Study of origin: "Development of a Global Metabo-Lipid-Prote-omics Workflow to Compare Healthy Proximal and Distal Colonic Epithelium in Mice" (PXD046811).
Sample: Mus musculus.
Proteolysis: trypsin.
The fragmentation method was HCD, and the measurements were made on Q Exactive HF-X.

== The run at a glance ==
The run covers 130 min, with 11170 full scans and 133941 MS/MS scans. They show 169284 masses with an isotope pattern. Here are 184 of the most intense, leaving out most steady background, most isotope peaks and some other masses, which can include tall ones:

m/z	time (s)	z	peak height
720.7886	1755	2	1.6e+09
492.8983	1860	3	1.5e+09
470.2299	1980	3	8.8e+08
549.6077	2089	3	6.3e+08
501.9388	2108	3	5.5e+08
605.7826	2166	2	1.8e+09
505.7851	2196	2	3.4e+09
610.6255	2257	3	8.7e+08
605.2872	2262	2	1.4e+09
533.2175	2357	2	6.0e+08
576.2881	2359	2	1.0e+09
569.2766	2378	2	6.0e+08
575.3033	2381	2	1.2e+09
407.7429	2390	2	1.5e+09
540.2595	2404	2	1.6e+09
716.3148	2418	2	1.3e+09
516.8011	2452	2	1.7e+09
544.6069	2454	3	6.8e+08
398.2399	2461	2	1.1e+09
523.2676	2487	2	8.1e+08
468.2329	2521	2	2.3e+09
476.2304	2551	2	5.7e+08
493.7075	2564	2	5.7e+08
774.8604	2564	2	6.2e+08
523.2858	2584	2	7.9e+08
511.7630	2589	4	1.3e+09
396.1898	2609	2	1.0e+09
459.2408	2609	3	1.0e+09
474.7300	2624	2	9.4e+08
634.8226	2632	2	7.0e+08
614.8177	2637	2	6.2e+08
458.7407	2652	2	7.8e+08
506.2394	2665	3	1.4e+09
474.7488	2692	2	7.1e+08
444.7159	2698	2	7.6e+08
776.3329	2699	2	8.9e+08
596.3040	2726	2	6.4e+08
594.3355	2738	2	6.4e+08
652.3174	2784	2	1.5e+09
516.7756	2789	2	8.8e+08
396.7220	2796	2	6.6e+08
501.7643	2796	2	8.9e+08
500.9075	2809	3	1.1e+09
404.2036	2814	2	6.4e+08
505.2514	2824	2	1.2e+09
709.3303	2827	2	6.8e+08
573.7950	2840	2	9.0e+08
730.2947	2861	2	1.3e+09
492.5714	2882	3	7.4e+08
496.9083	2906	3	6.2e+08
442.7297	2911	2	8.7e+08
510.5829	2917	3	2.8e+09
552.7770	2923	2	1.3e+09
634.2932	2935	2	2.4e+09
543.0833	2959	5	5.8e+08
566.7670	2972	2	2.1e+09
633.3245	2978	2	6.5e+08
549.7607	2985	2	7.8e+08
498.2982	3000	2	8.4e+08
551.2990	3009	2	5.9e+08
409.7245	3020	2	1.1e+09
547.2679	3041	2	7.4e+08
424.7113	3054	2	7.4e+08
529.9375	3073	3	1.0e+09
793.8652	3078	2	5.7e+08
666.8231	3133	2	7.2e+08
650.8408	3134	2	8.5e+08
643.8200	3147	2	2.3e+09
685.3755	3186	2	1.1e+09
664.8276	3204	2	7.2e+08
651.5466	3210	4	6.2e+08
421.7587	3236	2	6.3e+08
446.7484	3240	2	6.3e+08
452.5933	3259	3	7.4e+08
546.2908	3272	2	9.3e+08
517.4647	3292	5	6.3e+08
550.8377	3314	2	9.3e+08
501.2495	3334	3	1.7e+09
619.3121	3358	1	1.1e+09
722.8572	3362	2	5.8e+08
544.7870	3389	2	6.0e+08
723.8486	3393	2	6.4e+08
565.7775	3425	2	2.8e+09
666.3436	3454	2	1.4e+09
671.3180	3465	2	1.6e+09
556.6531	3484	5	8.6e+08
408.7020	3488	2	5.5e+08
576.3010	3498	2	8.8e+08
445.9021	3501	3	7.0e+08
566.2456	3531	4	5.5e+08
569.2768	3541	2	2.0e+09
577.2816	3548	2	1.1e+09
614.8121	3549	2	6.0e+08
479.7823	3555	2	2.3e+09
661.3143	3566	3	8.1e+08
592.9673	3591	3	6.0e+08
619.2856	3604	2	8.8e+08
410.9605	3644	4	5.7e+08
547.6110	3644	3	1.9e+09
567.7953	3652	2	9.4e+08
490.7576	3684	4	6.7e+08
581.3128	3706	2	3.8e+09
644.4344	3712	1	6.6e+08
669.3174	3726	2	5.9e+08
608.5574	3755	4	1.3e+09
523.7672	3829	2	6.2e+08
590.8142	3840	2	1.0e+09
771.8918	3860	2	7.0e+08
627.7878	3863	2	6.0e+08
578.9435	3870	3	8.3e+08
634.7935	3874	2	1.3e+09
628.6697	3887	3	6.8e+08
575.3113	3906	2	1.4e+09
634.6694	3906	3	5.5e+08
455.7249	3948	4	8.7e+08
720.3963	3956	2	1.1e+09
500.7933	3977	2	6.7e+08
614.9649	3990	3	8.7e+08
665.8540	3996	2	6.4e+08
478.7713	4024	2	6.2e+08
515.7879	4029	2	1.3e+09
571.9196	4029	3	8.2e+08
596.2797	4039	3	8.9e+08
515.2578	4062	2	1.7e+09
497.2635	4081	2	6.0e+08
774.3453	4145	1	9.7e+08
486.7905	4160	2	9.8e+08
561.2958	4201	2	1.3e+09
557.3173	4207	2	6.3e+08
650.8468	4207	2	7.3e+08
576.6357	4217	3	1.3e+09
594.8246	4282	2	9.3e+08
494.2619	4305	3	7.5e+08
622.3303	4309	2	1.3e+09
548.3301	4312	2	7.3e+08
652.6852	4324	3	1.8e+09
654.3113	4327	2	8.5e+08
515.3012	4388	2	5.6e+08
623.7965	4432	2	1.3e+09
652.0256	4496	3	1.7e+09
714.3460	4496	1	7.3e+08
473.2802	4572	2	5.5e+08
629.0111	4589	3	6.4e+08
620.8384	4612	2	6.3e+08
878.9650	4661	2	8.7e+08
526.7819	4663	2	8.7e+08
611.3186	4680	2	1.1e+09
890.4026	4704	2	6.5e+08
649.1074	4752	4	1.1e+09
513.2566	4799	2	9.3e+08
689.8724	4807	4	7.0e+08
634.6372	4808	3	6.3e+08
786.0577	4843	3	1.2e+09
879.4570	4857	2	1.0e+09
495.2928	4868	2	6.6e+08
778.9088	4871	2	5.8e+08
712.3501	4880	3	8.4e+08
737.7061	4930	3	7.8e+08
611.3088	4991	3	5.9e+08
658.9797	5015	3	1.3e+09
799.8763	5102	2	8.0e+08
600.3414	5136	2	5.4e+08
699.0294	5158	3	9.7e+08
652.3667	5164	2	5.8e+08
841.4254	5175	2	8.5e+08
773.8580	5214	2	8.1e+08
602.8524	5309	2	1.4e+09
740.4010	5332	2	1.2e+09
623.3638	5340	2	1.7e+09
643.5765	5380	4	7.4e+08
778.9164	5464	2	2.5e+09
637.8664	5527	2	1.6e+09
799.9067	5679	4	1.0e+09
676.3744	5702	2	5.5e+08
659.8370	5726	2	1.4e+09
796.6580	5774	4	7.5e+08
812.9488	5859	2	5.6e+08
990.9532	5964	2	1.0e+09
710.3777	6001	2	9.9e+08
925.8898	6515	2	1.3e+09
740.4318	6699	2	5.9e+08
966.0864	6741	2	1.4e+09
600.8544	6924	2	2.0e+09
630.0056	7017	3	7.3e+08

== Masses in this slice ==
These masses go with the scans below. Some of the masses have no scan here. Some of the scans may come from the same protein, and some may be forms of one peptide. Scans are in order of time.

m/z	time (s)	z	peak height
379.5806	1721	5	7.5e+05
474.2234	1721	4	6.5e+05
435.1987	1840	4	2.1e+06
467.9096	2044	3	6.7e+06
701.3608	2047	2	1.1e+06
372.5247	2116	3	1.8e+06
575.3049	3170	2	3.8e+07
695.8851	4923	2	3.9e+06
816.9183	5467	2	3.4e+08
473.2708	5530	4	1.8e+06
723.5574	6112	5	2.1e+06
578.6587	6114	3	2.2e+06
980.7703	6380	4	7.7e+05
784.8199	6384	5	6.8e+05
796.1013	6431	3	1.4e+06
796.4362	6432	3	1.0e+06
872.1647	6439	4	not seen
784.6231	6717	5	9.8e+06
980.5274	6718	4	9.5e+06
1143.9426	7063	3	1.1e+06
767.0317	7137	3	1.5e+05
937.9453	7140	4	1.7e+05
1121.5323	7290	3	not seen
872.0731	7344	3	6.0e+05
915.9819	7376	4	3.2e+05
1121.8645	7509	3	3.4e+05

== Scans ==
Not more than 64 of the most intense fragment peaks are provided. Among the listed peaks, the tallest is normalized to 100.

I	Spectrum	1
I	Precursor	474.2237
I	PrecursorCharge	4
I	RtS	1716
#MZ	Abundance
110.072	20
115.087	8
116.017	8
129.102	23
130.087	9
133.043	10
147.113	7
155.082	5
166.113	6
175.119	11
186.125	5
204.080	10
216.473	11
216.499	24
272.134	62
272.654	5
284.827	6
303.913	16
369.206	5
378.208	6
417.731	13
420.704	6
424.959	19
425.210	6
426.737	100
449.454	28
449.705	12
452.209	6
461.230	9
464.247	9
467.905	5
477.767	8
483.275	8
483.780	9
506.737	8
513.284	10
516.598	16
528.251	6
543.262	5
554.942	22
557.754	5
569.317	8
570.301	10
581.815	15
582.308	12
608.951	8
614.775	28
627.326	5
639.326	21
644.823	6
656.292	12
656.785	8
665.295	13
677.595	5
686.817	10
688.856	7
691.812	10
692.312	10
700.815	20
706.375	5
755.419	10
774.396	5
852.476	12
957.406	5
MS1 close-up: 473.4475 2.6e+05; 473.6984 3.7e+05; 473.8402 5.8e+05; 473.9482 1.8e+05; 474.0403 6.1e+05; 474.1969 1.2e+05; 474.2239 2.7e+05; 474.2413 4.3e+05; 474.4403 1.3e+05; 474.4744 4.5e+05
What each peak is: 554.942 y15^3, 639.326 y11^2, 110.072 Imm-H, 516.598 y14^3, 581.815 y10^2, 175.119 y1, 133.043 Imm-C(cam), 513.284 y9^2, 204.080 a2, 477.767 y8^2, 688.856 y12^2, 166.113 y2^2, 774.396 y14^2
Candidate sequences:
#1 AC(cam)DGNVDHAATHISNRR [confident, 99%]
From: NEDD8 ultimate buster 1 (Nub1, P54729)

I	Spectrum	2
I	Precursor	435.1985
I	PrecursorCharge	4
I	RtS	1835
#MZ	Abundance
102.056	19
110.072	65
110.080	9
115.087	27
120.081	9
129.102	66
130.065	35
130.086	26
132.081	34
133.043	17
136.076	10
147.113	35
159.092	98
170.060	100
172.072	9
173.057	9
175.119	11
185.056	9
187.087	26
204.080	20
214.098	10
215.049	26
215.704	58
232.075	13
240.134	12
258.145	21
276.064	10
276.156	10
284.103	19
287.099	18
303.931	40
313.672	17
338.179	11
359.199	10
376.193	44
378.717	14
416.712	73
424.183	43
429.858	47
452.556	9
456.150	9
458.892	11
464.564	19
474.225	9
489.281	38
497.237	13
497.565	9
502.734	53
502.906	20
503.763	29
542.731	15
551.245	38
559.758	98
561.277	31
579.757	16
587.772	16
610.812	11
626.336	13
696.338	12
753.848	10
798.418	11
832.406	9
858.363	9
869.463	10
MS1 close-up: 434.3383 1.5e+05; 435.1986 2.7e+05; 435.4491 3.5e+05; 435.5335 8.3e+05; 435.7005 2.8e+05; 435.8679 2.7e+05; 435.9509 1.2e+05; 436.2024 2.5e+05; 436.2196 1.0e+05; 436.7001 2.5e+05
Relative to scan 1, this peptide measures about 156.10 Da lighter. The peaks in common include that scan's y1. Moved by the same mass, divided by the ion's charge: that scan's y10^2 to 503.763 (y9^2 here), y11^2 to 561.277 (y10^2 here), y12^2 to 610.812 (y11^2 here), y14^2 to 696.338 (y13^2 here), y14^3 to 464.564 (y13^3 here).
What each peak is: 110.072 Imm-H, 376.193 y3, 489.281 y4, 561.277 y10^2, 503.763 y9^2, 204.080 a2, 502.906 y14^3, 464.564 y13^3, 287.099 DGN internal, 133.043 Imm-C(cam), 313.672 y5^2, 232.075 b2, 626.336 y5, 696.338 y13^2, 798.418 y7, 610.812 y11^2, 175.119 y1, 753.848 y14^2, 869.463 y8
Candidate sequences:
#1 AC(cam)DGNVDHAATHISNR [confident, 99%]
From: NEDD8 ultimate buster 1 (Nub1, P54729)

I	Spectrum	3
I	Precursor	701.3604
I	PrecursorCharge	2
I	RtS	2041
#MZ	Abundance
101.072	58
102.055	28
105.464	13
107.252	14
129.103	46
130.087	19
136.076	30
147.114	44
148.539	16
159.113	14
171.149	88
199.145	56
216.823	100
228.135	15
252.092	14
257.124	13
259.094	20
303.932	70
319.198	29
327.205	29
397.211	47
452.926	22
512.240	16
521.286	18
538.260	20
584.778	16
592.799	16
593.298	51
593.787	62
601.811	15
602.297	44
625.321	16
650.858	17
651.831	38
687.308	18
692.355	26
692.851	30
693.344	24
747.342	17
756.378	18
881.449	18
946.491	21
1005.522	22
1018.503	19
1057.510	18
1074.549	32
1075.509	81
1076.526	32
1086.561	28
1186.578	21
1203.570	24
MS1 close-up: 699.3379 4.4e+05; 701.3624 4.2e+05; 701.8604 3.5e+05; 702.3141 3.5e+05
What each peak is: 171.149 a2, 1075.509 y9, 593.787 y10-17^2, 101.072 Imm-Q, 199.145 b2, 593.298 y10-18^2, 397.211 y3, 129.103 y1-18, 602.297 y10^2, 147.114 y1, 651.831 y11^2, 1074.549 b10-18, 136.076 Imm-Y, 692.851 p-17^2, 327.205 b3, 692.355 p-18^2, 1203.570 y10, 1005.522 b9, 538.260 y9^2, 130.087 y1-17, 1018.503 y8, 881.449 y7, 521.286 b5, 1057.510 y9-18, 512.240 y4, 625.321 y5, 228.135 VQ internal
Candidate sequences:
#1 VVQGHQQLDSYK [confident, 99%]
From: Ubiquitin-like modifier-activating enzyme 1 (Uba1, Q02053)

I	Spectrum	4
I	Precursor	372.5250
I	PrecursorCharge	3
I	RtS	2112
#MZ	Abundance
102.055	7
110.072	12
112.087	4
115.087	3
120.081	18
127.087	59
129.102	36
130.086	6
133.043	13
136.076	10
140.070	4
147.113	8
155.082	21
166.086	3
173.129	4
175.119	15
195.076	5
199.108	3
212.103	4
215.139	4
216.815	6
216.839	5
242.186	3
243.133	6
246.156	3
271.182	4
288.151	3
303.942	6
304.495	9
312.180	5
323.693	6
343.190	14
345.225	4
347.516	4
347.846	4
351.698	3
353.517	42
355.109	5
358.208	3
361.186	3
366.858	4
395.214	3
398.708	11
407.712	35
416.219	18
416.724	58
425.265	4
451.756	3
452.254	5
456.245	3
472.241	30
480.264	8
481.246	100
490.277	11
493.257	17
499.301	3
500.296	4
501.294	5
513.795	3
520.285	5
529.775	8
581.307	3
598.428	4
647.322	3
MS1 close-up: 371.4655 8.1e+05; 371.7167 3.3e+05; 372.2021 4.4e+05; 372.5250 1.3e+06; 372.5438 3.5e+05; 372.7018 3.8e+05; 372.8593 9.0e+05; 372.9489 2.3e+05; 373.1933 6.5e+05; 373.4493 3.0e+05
What each peak is: 481.246 y8^2, 127.087 a2, 416.724 y7^2, 353.517 y9^3, 472.241 y8-18^2, 155.082 b2, 120.081 Imm-F, 490.277 y4, 529.775 y9^2, 102.055 Imm-E, 323.693 y5^2, 112.087 Imm-R-17, 166.086 y1
Candidate sequences:
#1 GPEGERPARF [confident, 99%]
From: Small ribosomal subunit protein eS10 (Rps10, P63325)

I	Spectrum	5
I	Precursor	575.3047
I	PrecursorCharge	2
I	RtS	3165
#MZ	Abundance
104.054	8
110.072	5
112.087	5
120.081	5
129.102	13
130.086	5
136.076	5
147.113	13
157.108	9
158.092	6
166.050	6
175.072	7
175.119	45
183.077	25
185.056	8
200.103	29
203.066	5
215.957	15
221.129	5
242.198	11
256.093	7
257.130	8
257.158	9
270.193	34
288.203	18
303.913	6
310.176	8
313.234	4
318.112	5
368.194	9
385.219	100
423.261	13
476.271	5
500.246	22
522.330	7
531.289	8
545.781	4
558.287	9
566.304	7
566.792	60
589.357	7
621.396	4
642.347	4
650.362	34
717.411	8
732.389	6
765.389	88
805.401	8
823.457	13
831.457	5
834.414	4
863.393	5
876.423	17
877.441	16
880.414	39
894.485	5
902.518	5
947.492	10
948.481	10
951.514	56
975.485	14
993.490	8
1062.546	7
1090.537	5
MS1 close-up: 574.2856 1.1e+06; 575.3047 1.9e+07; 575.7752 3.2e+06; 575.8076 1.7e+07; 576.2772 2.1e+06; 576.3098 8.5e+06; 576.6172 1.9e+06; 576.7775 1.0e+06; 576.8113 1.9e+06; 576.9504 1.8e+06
What each peak is: 385.219 b3, 765.389 y7, 566.792 p-17^2, 175.119 y1, 880.414 y8, 270.193 b2, 650.362 y6, 500.246 b4, 876.423 b8, 975.485 b9, 242.198 a2, 947.492 a9, 157.108 y1-18, 368.194 b3-17, 257.158 y2-17, 566.304 p-18^2, 158.092 y1-17, 112.087 Imm-R-17, 120.081 Imm-F, 863.393 y8-17
Candidate sequences:
#1 RLN(deam)DFASAVR [confident, 99%]
From: Cytochrome c oxidase subunit 5A, mitochondrial (Cox5a, P12787)

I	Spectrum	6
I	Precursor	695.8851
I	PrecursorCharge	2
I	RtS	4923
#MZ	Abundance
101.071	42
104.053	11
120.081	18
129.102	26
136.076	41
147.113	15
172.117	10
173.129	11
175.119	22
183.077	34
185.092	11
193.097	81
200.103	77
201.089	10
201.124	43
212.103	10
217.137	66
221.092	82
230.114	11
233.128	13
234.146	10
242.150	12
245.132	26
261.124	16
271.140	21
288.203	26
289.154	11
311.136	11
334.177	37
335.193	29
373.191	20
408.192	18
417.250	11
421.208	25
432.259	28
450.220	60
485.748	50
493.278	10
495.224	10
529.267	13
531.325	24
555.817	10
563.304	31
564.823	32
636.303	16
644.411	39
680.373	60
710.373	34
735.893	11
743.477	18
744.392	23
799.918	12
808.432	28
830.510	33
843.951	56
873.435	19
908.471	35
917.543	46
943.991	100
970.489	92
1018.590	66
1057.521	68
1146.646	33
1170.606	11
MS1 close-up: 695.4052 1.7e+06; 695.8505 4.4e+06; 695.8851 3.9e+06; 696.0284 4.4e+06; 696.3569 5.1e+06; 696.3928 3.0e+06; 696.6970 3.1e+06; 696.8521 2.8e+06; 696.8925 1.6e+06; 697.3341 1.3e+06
What each peak is: 1018.590 y10, 217.137 a2, 917.543 y9, 101.071 Imm-Q, 644.411 y6, 830.510 y8, 1146.646 y11, 564.823 y11-18^2, 432.259 y4, 245.132 b2, 288.203 y2, 531.325 y5, 175.119 y1, 373.191 b3, 743.477 y7, 104.053 Imm-M
Candidate sequences:
#1 MLQTSSVLVSGLR [probable, 90%]
From: Ubiquitin-like modifier-activating enzyme 1 (Uba1, Q02053)

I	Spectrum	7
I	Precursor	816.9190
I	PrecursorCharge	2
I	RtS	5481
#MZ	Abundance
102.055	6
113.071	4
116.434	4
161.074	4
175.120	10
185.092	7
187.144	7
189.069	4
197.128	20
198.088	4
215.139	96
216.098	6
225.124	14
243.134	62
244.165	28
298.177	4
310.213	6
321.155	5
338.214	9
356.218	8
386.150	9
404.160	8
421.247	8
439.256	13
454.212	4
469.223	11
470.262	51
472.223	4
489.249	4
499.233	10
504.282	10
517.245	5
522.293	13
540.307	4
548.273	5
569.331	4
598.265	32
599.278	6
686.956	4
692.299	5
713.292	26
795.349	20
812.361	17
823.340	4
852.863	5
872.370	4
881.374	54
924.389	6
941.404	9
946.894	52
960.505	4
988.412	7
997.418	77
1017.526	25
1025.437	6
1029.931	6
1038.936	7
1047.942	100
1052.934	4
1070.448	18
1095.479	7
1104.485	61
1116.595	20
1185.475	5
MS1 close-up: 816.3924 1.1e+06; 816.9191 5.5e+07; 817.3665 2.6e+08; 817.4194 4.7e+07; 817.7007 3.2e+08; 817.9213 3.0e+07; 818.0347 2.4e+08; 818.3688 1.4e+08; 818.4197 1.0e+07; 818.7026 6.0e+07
What each peak is: 470.262 y4, 244.165 y2, 1017.526 y9, 1116.595 y10, 499.233 b5-18, 386.150 b4-18, 404.160 b4, 102.055 Imm-E, 517.245 b5, 489.249 a5, 569.331 y5, 189.069 b2, 161.074 a2, 960.505 y8
Candidate sequences:
#1 GMNTLVGYDLVPEPK [confident, 99%]
From: Cytochrome c oxidase subunit 5A, mitochondrial (Cox5a, P12787)

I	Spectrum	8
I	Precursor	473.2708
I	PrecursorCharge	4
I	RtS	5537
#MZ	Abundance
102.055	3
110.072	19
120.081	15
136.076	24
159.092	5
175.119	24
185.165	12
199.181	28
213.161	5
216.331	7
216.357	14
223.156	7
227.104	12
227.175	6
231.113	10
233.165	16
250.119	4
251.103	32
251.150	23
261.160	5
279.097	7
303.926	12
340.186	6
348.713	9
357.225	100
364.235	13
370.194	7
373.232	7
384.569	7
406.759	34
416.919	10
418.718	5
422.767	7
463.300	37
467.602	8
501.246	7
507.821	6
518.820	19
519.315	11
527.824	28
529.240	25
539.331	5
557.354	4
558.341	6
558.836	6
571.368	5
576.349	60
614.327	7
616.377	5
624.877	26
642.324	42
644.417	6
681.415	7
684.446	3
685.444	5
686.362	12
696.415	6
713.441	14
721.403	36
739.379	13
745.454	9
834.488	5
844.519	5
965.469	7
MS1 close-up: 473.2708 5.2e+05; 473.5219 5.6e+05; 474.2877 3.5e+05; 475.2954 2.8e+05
What each peak is: 357.225 y6^2, 576.349 y10^2, 642.324 b5, 463.300 y8^2, 406.759 y7^2, 251.103 a2, 527.824 y9^2, 624.877 y11^2, 529.240 b4, 136.076 Imm-Y, 175.119 y1, 251.150 LH internal, 110.072 Imm-H, 518.820 y9-18^2, 713.441 y6, 739.379 b6, 364.235 LHL internal, 185.165 IV-28 internal, 227.104 PE internal, 519.315 y9-17^2, 416.919 y11^3, 348.713 y6-17^2, 223.156 LH-28 internal, 681.415 y12^2, 965.469 b8, 501.246 a4, 370.194 b6^2, 279.097 b2, 384.569 y10^3, 614.327 a5, 340.186 PEI internal, 696.415 y6-17, 213.161 IV internal, 418.718 b7^2, 539.331 PATLR internal, 102.055 Imm-E
Candidate sequences:
#1 DYLHLPPEIVPATLRR [confident, 99%]
From: Small ribosomal subunit protein eS10 (Rps10, P63325)

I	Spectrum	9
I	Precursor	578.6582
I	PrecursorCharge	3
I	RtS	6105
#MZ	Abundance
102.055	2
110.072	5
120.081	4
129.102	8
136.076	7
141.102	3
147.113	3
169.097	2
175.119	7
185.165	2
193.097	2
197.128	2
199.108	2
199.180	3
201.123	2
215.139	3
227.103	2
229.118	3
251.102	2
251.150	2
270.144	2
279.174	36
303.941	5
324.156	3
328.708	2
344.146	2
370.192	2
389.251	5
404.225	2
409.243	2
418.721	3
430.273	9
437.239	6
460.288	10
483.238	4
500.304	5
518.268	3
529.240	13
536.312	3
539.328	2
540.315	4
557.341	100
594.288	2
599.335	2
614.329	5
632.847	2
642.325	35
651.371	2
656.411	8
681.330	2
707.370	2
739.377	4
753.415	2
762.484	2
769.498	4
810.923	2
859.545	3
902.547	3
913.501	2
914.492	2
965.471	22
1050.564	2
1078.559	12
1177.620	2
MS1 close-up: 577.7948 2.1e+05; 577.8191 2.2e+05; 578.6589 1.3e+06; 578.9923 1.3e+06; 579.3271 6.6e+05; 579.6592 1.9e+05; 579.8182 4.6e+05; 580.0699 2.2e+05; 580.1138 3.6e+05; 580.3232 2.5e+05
Against scan 8, this peptide measures about 156.10 Da lighter. Recurring here: scan 8's b4, b5, b6, b6^2, b7^2, b8 and y1. Moved by the same mass, divided by the ion's charge: that scan's y6 to 557.341 (y5 here), y6^2 to 279.174 (y5^2 here), y7^2 to 328.708 (y6^2 here).
What each peak is: 557.341 y5, 279.174 y5^2, 642.325 b5, 965.471 b8, 529.240 b4, 1078.559 b9, 460.288 y4, 656.411 y6, 175.119 y1, 136.076 Imm-Y, 437.239 LPPE internal, 110.072 Imm-H, 389.251 y3, 614.329 a5, 483.238 b8^2, 540.315 y5-17, 769.498 y7, 739.377 b6, 215.139 TL internal, 324.156 PPE internal, 141.102 PA-28 internal, 418.721 b7^2, 102.055 Imm-E, 251.150 LH internal, 169.097 PA internal, 1050.564 a9, 227.103 PE internal, 197.128 VP internal, 251.102 a2, 328.708 y6^2, 270.144 PAT internal, 1177.620 b10, 370.192 b6^2, 199.108 PE-28 internal, 539.328 y5-18
Candidate sequences:
#1 DYLHLPPEIVPATLR [confident, 98%]
From: Small ribosomal subunit protein eS10 (Rps10, P63325)

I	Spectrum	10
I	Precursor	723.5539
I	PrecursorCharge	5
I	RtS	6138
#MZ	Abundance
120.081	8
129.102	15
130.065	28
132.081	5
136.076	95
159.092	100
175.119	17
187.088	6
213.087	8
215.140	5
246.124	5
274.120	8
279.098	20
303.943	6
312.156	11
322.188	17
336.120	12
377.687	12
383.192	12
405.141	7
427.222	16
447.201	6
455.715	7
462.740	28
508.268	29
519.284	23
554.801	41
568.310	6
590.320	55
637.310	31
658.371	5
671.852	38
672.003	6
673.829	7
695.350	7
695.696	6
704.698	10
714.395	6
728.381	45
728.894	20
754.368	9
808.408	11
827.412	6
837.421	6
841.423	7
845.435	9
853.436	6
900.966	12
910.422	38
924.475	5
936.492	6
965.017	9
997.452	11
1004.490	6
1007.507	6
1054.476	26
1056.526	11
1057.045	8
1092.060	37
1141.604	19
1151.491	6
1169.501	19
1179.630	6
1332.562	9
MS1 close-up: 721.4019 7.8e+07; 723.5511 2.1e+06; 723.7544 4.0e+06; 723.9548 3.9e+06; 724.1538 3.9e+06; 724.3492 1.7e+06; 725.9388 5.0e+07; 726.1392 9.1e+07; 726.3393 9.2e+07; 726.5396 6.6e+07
What each peak is: 159.092 Imm-W, 136.076 Imm-Y, 590.320 b12^2, 554.801 b11^2, 910.422 y6, 671.852 b13^2, 1092.060 b21^2, 637.310 y4, 508.268 y3, 462.740 b9^2, 1054.476 y8, 519.284 b10^2, 279.098 YD internal, 1141.604 b22^2, 1169.501 y9, 175.119 y1, 322.188 y2, 427.222 b8^2, 336.120 YDG internal, 900.966 b17^2, 377.687 b7^2, 383.192 PDVA internal, 312.156 PDV internal, 808.408 b15^2, 997.452 y7, 704.698 b20^3, 754.368 b7, 1332.562 y10, 213.087 PD internal, 274.120 SW internal, 120.081 Imm-F, 455.715 y6^2, 447.201 y6-17^2, 1179.630 b12, 1151.491 y9-18, 853.436 b8, 924.475 b9, 246.124 y3-17^2
Candidate sequences:
#1 KGVTAC(cam)HVALAAYLC(cam)GKPDVAVYDGSWSEWFR [confident, 99%]
From: Thiosulfate sulfurtransferase (Tst, P52196)

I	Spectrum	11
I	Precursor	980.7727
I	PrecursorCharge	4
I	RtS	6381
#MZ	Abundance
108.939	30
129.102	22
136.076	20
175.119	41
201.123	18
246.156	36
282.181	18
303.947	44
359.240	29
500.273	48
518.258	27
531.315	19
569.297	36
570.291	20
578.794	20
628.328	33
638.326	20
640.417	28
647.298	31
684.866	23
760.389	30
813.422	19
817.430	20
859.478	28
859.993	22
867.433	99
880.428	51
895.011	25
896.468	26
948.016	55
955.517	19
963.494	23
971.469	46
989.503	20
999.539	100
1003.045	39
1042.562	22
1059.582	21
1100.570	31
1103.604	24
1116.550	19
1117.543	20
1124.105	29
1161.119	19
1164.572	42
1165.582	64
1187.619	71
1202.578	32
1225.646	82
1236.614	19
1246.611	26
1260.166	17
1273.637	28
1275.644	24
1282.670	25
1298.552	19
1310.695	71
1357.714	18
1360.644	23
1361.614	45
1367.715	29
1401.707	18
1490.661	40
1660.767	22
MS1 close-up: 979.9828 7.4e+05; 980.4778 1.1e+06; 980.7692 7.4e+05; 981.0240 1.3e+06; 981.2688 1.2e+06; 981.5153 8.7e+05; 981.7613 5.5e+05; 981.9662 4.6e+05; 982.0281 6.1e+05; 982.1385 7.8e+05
What each peak is: 999.539 y9, 1225.646 b21^2, 1187.619 y11, 1310.695 b23^2, 948.016 b16^2, 500.273 y9^2, 628.328 b11^2, 896.468 b8, 1103.604 b19^2, 684.866 b12^2, 136.076 Imm-Y, 817.430 b21^3, 578.794 b10^2, 531.315 y5, 1161.119 b20^2, 813.422 b14^2, 1357.714 y13
Candidate sequences:
#1 AGPHKEIYPYVIQELRPTLN(deam)ELGISTPEELGLDKV [probable, 85%]
From: Cytochrome c oxidase subunit 5A, mitochondrial (Cox5a, P12787)

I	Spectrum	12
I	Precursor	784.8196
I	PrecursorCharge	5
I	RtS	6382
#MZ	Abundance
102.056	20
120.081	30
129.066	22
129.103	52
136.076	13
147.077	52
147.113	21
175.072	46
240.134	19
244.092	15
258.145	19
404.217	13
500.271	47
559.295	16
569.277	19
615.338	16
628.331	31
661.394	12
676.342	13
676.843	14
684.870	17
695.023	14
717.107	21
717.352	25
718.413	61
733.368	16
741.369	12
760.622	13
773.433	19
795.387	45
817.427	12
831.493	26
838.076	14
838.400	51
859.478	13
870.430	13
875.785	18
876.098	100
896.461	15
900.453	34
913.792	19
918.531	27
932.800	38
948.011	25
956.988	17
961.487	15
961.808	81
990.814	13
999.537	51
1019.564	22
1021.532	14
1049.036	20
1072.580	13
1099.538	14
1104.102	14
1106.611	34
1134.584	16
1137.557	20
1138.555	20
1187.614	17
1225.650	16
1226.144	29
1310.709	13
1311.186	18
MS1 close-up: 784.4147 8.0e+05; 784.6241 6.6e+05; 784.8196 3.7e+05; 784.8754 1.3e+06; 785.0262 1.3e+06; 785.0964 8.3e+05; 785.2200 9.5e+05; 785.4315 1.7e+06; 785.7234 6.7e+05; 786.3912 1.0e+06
The same neutral mass as scan 11, at another charge and at about the same time. Recurring here: that scan's b11^2, b12^2, b16^2, b21^2, b21^3, y9, y9^2 and y11.
What each peak is: 999.537 y9, 500.271 y9^2, 628.331 b11^2, 1226.144 b21^2 13C, 948.011 b16^2, 129.066 b2, 1138.555 b10-18, 102.056 Imm-E, 773.433 y7, 1187.614 y11, 684.870 b12^2, 1225.650 b21^2, 896.461 b8, 136.076 Imm-Y, 817.427 b21^3
Candidate sequences:
#1 AGPHKEIYPYVIQELRPTLN(deam)ELGISTPEELGLDKV [possible, 55%]
#2 AGPHKEIYPYVIQ(deam)ELRPTLNELGISTPEELGLDKV [unlikely, 5%]
From: Cytochrome c oxidase subunit 5A, mitochondrial (Cox5a, P12787), if the peptide is right

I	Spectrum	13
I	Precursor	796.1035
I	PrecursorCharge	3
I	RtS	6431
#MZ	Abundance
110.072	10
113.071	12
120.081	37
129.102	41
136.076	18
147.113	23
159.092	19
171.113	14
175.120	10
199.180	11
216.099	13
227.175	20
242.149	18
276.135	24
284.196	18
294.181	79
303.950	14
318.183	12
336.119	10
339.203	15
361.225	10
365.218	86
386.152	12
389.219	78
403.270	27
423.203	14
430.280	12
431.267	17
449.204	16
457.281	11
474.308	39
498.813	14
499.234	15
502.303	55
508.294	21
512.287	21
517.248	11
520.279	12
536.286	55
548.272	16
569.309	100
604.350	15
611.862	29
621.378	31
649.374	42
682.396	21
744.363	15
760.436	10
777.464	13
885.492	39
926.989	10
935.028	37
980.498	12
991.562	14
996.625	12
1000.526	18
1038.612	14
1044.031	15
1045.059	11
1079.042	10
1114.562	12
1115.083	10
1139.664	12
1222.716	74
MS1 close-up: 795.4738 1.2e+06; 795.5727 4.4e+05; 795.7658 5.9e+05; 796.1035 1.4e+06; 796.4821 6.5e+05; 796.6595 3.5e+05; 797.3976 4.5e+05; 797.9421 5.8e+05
What each peak is: 1222.716 y11, 885.492 y16^2, 935.028 y17^2, 611.862 y11^2, 136.076 Imm-Y, 499.234 b5-18, 991.562 y18^2, 498.813 y9^2, 386.152 b4-18, 430.280 y4, 996.625 y9, 517.248 b5, 175.120 y1
Candidate sequences:
#1 GMNTLVGYDLVPEPKIIDAALR via the M+1 peak [probable, 90%]
From: Cytochrome c oxidase subunit 5A, mitochondrial (Cox5a, P12787)

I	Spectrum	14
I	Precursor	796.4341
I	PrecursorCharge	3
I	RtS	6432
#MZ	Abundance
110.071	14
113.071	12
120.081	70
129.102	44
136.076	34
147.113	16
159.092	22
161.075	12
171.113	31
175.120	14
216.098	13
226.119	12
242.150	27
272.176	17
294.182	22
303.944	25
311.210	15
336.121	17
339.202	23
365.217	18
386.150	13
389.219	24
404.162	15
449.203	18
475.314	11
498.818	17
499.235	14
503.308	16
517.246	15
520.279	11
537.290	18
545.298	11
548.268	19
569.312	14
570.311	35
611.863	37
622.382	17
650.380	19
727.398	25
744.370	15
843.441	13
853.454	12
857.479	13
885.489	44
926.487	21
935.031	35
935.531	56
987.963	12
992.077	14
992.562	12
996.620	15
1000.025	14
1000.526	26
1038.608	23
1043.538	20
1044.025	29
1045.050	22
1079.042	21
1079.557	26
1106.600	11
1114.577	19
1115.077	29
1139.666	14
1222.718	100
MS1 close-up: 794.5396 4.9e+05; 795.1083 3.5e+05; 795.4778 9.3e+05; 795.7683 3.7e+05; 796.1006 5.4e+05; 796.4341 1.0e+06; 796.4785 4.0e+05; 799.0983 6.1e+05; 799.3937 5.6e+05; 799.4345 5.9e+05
What each peak is: 1222.718 y11, 935.531 y17^2 13C, 885.489 y16^2, 611.863 y11^2, 935.031 y17^2, 136.076 Imm-Y, 449.203 GYDL internal, 498.818 y9^2, 336.121 GYD internal, 517.246 b5, 404.162 b4, 996.620 y9, 499.235 b5-18, 175.120 y1, 386.150 b4-18, 161.075 a2, 545.298 y5
Candidate sequences:
#1 GMNTLVGYDLVPEPKIIDAALR via the M+2 peak [probable, 90%]
From: Cytochrome c oxidase subunit 5A, mitochondrial (Cox5a, P12787)

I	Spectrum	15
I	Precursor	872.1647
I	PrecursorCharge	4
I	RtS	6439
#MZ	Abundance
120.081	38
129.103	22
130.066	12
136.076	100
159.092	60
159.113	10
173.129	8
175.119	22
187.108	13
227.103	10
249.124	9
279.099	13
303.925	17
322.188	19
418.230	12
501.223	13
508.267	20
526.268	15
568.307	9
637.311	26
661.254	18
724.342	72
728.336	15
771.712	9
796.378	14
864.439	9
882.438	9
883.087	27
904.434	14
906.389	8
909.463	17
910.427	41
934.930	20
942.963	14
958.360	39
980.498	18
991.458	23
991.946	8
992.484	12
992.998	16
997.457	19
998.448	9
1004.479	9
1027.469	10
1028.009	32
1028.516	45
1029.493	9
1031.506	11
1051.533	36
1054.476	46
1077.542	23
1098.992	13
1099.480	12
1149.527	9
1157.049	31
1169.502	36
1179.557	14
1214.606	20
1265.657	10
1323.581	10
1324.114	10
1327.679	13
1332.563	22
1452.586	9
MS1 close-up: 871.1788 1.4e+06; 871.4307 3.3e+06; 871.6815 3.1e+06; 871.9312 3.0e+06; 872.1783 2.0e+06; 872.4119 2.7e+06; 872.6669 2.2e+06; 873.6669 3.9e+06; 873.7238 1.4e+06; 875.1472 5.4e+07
Against scan 10, this peptide measures about 128.10 Da lighter. Shared peaks include scan 10's y2, y3, y4, y6, y7, y8, y9 and y10. Shifted by that mass, divided by the ion's charge: scan 10's b9 to 796.378 (b8 here), b12 to 1051.533 (b11 here), b12^2 to 526.268 (b11^2 here), b21^2 to 1028.009 (b20^2 here), b22^2 to 1077.542 (b21^2 here).
What each peak is: 136.076 Imm-Y, 724.342 y5, 159.092 Imm-W, 1054.476 y8, 1028.516 b20^2 13C, 910.427 y6, 120.081 Imm-F, 1051.533 b11, 1169.502 y9, 1028.009 b20^2, 637.311 y4, 991.458 y17-17^2, 1077.542 b21^2, 175.119 y1, 1332.563 y10, 129.103 a2, 508.267 y3, 1214.606 b12, 997.457 y7, 322.188 y2, 980.498 b10, 909.463 b9, 526.268 b11^2, 942.963 b18^2, 796.378 b8, 1327.679 b13, 279.099 YD internal, 992.484 b19^2
Candidate sequences:
#1 GVTAC(cam)HVALAAYLC(cam)GKPDVAVYDGSWSEWFR [confident, 99%]
From: Thiosulfate sulfurtransferase (Tst, P52196)

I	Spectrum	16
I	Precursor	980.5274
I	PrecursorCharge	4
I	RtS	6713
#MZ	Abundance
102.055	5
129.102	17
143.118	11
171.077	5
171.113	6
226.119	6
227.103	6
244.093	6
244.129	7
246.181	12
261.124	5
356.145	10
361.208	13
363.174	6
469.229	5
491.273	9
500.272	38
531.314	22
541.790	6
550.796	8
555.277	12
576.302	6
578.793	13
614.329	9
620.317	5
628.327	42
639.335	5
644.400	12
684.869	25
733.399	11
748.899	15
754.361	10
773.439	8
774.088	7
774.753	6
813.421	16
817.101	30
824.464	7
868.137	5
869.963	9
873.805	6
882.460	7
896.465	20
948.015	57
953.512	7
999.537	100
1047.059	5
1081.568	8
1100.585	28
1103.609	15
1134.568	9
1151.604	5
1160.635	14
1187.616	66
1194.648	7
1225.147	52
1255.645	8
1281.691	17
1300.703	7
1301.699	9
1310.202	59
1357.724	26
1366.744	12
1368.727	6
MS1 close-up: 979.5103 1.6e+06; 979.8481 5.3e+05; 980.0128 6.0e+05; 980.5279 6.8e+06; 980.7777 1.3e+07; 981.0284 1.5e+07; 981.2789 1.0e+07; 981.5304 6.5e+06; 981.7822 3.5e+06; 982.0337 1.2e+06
Compared with scan 11, the neutral mass is about 0.98 Da lighter. Recurring here: scan 11's b14^2, b16^2, b19^2, y5, y9, y9^2, y11 and y13. Moved by the same mass, divided by the ion's charge: that scan's b20^2 to 1160.635, b21^2 to 1225.147, b21^3 to 817.101, b23^2 to 1310.202.
What each peak is: 999.537 y9, 1187.616 y11, 1310.202 b23^2, 948.015 b16^2, 1225.147 b21^2, 628.327 b11^2, 500.272 y9^2, 817.101 b21^3, 1100.585 y10, 1357.724 y13, 684.869 b12^2, 531.314 y5, 896.465 b8, 1281.691 b22^2, 813.421 b14^2, 1103.609 b19^2, 748.899 b13^2, 1160.635 b20^2, 578.793 b10^2, 361.208 y3, 555.277 PTLNE internal, 1366.744 b24^2, 246.181 y2, 644.400 y6, 733.399 b7, 143.118 LG-28 internal, 356.145 PEE internal, 1301.699 b23-17^2, 869.963 b15^2, 491.273 b5, 550.796 y10^2, 773.439 y7, 1255.645 b11, 774.088 b20^3, 1300.703 y12, 244.129 DK internal, 873.805 b23^3, 171.113 LG internal, 541.790 y10-18^2, 1368.727 b12, 244.093 NE internal, 363.174 b4, 226.119 b3, 227.103 PE internal, 261.124 YP internal, 102.055 Imm-E, 620.317 b6, 639.335 PEELGL internal, 469.229 PEEL internal, 1047.059 b18^2
Candidate sequences:
#1 AGPHKEIYPYVIQELRPTLNELGISTPEELGLDKV [confident, 99%]
From: Cytochrome c oxidase subunit 5A, mitochondrial (Cox5a, P12787)

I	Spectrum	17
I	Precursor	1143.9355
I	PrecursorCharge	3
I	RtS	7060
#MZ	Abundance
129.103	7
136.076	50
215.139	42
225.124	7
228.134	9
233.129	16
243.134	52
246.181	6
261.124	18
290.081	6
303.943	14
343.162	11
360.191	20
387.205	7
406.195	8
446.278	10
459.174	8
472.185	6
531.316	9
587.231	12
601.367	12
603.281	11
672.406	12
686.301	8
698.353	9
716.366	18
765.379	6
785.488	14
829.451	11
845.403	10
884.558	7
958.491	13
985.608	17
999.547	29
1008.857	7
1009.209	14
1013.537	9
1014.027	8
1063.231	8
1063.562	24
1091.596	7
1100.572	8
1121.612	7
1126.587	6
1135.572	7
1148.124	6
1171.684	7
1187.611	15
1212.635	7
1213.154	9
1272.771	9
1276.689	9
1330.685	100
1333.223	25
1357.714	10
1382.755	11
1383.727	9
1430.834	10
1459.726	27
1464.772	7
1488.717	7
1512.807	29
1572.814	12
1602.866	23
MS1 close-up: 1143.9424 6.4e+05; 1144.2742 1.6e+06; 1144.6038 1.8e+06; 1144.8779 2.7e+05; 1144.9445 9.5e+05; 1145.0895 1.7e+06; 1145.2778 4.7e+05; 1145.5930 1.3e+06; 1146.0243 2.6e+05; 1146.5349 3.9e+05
Compared with scan 11, this peptide measures about 490.28 Da lighter. The peaks in common include that scan's y5, y9, y11 and y13. Shifted by that mass: that scan's b8 to 406.195 (b3 here).
What each peak is: 243.134 b2, 136.076 Imm-Y, 215.139 a2, 999.547 y9, 1512.807 y27^2, 1333.223 y24^2, 1063.562 y28^3 13C, 1602.866 b13, 360.191 PYV internal, 261.124 YP internal, 233.129 YP-28 internal, 1187.611 y11, 1382.755 y25^2, 1357.714 y13, 1276.689 y23^2, 531.316 y5, 1013.537 y19^2, 1063.231 y28^3, 406.195 b3, 1100.572 y10, 1091.596 y20^2, 225.124 b2-18, 1135.572 b9, 1212.635 y22^2, 765.379 b6, 246.181 y2, 1148.124 y21^2
Candidate sequences:
#1 EIYPYVIQELRPTLN(deam)ELGISTPEELGLDKV [probable, 90%]
From: Cytochrome c oxidase subunit 5A, mitochondrial (Cox5a, P12787)

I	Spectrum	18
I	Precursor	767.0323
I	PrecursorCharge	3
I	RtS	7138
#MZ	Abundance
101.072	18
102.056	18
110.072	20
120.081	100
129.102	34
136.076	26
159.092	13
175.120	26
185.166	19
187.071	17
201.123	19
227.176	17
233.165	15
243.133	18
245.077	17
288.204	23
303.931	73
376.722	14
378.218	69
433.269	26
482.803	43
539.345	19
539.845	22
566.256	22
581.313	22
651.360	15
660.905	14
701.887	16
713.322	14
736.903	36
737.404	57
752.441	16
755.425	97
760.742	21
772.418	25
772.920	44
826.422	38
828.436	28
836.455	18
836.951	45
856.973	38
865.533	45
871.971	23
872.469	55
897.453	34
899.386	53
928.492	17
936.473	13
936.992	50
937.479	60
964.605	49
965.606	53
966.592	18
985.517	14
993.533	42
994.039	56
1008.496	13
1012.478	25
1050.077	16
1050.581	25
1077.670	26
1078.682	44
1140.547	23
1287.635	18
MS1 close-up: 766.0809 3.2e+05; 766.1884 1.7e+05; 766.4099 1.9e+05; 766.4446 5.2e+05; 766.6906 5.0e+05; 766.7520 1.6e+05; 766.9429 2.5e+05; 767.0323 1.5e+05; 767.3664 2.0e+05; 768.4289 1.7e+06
What each peak is: 120.081 Imm-F, 899.386 b8, 826.422 y6, 897.453 y7, 175.120 y1, 136.076 Imm-Y, 1012.478 b9, 288.204 y2, 1140.547 y9, 581.313 y4-17, 566.256 b5, 110.072 Imm-H, 102.056 Imm-E, 1287.635 y10, 713.322 b6, 1008.496 y8-18
Candidate sequences:
#1 HAEDIFGELFNEANNFYIR [confident, 99%]
From: Actin-binding protein WASF3 (Wasf3, Q8VHI6)

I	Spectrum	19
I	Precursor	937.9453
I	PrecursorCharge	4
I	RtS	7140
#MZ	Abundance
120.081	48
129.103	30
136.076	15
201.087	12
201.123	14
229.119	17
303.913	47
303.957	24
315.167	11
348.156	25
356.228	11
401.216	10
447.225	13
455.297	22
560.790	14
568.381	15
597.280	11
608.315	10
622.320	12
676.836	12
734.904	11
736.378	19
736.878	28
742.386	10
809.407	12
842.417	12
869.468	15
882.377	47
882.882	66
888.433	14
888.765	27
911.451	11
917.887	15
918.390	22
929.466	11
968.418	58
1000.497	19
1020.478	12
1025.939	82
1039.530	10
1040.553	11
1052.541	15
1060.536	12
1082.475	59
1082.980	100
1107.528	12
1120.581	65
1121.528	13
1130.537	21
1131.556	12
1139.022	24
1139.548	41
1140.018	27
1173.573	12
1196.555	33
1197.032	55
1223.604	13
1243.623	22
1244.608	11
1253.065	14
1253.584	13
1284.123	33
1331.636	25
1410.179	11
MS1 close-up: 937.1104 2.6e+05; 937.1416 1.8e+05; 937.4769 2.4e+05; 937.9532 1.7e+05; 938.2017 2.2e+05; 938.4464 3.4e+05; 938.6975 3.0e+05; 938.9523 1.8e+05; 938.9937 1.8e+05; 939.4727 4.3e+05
What each peak is: 1082.980 y18^2 13C, 1025.939 y17^2, 882.882 y14^2 13C, 1082.475 y18^2, 968.418 y16^2, 882.377 y14^2, 736.878 b13^2 13C, 1139.022 y19^2, 918.390 y15^2 13C, 1243.623 b11, 455.297 b4, 1130.537 b10, 736.378 b13^2, 568.381 b5, 917.887 y15^2, 136.076 Imm-Y, 869.468 b8, 1253.065 y21^2, 622.320 b11^2, 356.228 b3, 597.280 y4
Candidate sequences:
#1 KQVVIDGETC(cam)LLDILDTAGQEEYSAMRDQYMR via the M+1 peak [possible, 40%]
From: GTPase KRas (Kras, P32883) (or a close relative), if the peptide is right

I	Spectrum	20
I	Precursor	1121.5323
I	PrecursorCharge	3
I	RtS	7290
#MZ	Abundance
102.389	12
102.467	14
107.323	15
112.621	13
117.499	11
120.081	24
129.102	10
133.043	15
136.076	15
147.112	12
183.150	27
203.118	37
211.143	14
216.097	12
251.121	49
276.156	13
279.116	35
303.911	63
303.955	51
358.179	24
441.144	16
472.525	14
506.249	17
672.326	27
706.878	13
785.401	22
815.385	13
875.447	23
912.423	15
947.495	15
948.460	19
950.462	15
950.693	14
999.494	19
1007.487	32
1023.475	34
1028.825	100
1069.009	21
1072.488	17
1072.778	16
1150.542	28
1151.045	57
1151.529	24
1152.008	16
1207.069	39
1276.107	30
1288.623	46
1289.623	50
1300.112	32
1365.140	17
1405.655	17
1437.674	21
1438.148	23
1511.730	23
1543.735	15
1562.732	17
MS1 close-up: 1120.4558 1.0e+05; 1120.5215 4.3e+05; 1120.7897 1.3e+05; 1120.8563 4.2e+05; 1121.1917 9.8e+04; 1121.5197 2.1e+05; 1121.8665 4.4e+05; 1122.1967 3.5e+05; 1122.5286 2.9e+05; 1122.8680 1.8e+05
What each peak is: 1028.825 y25^3, 1151.045 y19^2 13C, 1289.623 y11 13C, 251.121 a2, 1288.623 y11, 1207.069 y20^2, 279.116 b2, 1300.112 y21^2, 1150.542 y19^2, 120.081 Imm-F, 358.179 PIM(ox) internal, 785.401 PIM(ox)QWL internal, 1437.674 y23^2, 1069.009 y18^2, 506.249 y4, 136.076 Imm-Y, 1543.735 y13-18, 947.495 y8, 133.043 Imm-C(cam), 276.156 y2, 147.112 y1, 129.102 y1-18
Candidate sequences:
#1 FMPIM(ox)QWLYFDALEC(cam)LPEDKEALTEEK [probable, 90%]
From: Ubiquitin-like modifier-activating enzyme 1 (Uba1, Q02053)

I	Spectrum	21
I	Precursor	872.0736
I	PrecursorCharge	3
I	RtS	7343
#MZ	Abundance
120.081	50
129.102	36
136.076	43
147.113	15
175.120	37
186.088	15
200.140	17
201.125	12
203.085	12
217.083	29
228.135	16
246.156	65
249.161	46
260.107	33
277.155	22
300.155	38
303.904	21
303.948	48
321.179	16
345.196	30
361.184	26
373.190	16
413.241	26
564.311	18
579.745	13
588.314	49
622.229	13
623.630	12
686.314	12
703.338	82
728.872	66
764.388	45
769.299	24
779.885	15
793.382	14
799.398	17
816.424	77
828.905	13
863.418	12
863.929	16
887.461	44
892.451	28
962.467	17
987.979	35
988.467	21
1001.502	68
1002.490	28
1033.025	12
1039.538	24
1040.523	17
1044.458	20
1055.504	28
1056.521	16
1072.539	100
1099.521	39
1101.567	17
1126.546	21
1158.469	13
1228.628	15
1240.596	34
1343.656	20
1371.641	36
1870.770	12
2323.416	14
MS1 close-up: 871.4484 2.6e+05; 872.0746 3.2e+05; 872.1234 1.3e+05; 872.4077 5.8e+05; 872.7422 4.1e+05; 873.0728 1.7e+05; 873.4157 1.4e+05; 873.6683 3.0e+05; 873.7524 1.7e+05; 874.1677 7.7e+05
What each peak is: 1072.539 y10, 703.338 y6, 816.424 y7, 1001.502 y9, 728.872 y14^2, 246.156 y2, 120.081 Imm-F, 588.314 y5, 249.161 a2, 887.461 y8, 136.076 Imm-Y, 300.155 ALD internal, 175.120 y1, 987.979 y18-18^2, 1055.504 y10-17, 361.184 y3, 769.299 b6, 277.155 b2, 988.467 y18-17^2, 1343.656 y13, 799.398 y7-17, 200.140 NL-28 internal, 228.135 NL internal, 186.088 AN internal, 1228.628 y12, 622.229 b5, 1158.469 b9, 686.314 y6-17
Candidate sequences:
#1 IYDDDFFQNLDGVANALDNIDAR [confident, 99%]
From: Ubiquitin-like modifier-activating enzyme 1 (Uba1, Q02053)

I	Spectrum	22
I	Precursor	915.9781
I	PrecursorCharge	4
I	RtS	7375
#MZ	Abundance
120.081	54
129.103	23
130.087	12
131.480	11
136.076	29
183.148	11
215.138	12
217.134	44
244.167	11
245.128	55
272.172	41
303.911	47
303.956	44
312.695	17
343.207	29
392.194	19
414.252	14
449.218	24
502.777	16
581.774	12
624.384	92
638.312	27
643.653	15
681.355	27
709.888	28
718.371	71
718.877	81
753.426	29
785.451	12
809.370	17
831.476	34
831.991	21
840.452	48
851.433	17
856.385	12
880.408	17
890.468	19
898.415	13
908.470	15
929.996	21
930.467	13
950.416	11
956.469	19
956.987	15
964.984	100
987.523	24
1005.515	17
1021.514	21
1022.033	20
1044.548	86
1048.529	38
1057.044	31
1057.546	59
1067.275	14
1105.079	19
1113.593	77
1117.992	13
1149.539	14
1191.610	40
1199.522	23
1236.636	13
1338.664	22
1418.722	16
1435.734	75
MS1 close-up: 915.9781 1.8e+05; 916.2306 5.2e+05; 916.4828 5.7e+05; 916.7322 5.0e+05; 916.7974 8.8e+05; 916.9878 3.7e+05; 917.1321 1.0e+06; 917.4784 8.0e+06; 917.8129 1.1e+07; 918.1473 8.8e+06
What each peak is: 964.984 b17^2, 624.384 y6, 1044.548 y10, 718.877 y13^2 13C, 1113.593 b20^2, 1435.734 y13, 718.371 y13^2, 1057.546 b19^2 13C, 245.128 PF internal, 120.081 Imm-F, 840.452 y8, 217.134 PF-28 internal, 272.172 y2, 1191.610 y11, 1048.529 b19-17^2, 1057.044 b19^2, 136.076 Imm-Y, 753.426 y7, 343.207 y3, 681.355 b18^3, 987.523 y9, 449.218 PFFG internal, 1338.664 y12, 1021.514 b18^2, 392.194 PFF internal, 956.469 b17-17^2, 890.468 b8, 1105.079 b20-17^2, 851.433 b15^2, 312.695 y6^2, 1005.515 b9, 1418.722 y13-17, 643.653 b17^3, 414.252 y4
Candidate sequences:
#1 VVQGHQQLDSYKNGFLNLALPFFGFSEPLAAPR [confident, 99%]
From: Ubiquitin-like modifier-activating enzyme 1 (Uba1, Q02053)

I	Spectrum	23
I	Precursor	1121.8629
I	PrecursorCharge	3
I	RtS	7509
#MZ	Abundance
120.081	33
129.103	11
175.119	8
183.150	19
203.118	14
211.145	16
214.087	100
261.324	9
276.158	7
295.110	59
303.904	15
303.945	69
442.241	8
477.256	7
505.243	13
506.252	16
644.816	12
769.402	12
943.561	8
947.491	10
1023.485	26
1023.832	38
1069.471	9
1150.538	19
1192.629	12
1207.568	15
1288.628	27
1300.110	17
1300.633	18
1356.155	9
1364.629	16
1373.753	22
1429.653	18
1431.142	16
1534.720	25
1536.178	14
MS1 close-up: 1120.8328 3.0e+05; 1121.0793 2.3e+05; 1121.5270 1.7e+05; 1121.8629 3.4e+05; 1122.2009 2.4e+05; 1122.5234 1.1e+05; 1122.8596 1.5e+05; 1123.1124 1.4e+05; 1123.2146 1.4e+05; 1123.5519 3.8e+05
What each peak is: 295.110 b2, 120.081 Imm-F, 1288.628 y11, 1023.485 y25^3, 1534.720 y25^2, 1150.538 y19^2, 1429.653 y23^2, 1300.110 y21^2, 506.252 y4, 505.243 b4, 644.816 y11^2, 769.402 PIMQWL internal, 129.103 y1-18, 947.491 y8, 276.158 y2
Candidate sequences:
#1 FM(ox)PIMQWLYFDALEC(cam)LPEDKEALTEEK via the M+1 peak [probable, 90%]
From: Ubiquitin-like modifier-activating enzyme 1 (Uba1, Q02053)

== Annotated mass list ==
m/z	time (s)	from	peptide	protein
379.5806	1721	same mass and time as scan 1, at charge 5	AC(cam)DGNVDHAATHISNRR	Nub1
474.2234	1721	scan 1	AC(cam)DGNVDHAATHISNRR	Nub1
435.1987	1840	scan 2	AC(cam)DGNVDHAATHISNR	Nub1
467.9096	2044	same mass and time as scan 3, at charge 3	VVQGHQQLDSYK	Uba1
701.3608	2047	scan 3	VVQGHQQLDSYK	Uba1
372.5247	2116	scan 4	GPEGERPARF	Rps10
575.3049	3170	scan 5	RLN(deam)DFASAVR	Cox5a
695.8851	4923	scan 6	MLQTSSVLVSGLR	Uba1
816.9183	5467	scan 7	GMNTLVGYDLVPEPK	Cox5a
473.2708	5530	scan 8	DYLHLPPEIVPATLRR	Rps10
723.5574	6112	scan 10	KGVTAC(cam)HVALAAYLC(cam)GKPDVAVYDGSWSEWFR	Tst
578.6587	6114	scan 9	DYLHLPPEIVPATLR	Rps10
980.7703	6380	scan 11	AGPHKEIYPYVIQELRPTLN(deam)ELGISTPEELGLDKV	Cox5a
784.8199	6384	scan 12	AGPHKEIYPYVIQELRPTLN(deam)ELGISTPEELGLDKV (uncertain)	Cox5a, if the peptide is right
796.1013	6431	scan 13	GMNTLVGYDLVPEPKIIDAALR via the M+1 peak	Cox5a
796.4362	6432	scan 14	GMNTLVGYDLVPEPKIIDAALR via the M+2 peak	Cox5a
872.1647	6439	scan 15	GVTAC(cam)HVALAAYLC(cam)GKPDVAVYDGSWSEWFR	Tst
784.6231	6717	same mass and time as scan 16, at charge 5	AGPHKEIYPYVIQELRPTLNELGISTPEELGLDKV	Cox5a
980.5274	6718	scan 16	AGPHKEIYPYVIQELRPTLNELGISTPEELGLDKV	Cox5a
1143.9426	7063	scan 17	EIYPYVIQELRPTLN(deam)ELGISTPEELGLDKV	Cox5a
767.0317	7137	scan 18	HAEDIFGELFNEANNFYIR	Wasf3
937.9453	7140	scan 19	KQVVIDGETC(cam)LLDILDTAGQEEYSAMRDQYMR via the M+1 peak (only a guess)	Kras (or a close relative), if the peptide is right
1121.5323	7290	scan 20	FMPIM(ox)QWLYFDALEC(cam)LPEDKEALTEEK	Uba1
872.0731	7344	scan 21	IYDDDFFQNLDGVANALDNIDAR	Uba1
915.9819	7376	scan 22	VVQGHQQLDSYKNGFLNLALPFFGFSEPLAAPR	Uba1
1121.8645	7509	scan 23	FM(ox)PIMQWLYFDALEC(cam)LPEDKEALTEEK via the M+1 peak	Uba1

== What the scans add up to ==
- Scans 1 and 2: 2 peptides of NEDD8 ultimate buster 1 (Nub1, P54729). These scans cover residues 398-414 of its 614 residues.
- Scans 3, 6, 20, 21, 22 and 23: 5 peptides of Ubiquitin-like modifier-activating enzyme 1 (Uba1, Q02053). These scans cover residues 69-81, 417-443, 559-581 and 912-944 of its 1058 residues.
- Scans 4, 8 and 9: 3 peptides of Small ribosomal subunit protein eS10 (Rps10, P63325). These scans cover residues 81-96 and 108-117 of its 165 residues.
- Scans 5, 7, 11, 13, 14, 16 and 17: 5 peptides of Cytochrome c oxidase subunit 5A, mitochondrial (Cox5a, P12787). These scans cover residues 69-90, 94-103 and 112-146 of its 146 residues. Scan 12 may belong here too.
- Scans 10 and 15: 2 peptides of Thiosulfate sulfurtransferase (Tst, P52196). These scans cover residues 250-281 of its 297 residues.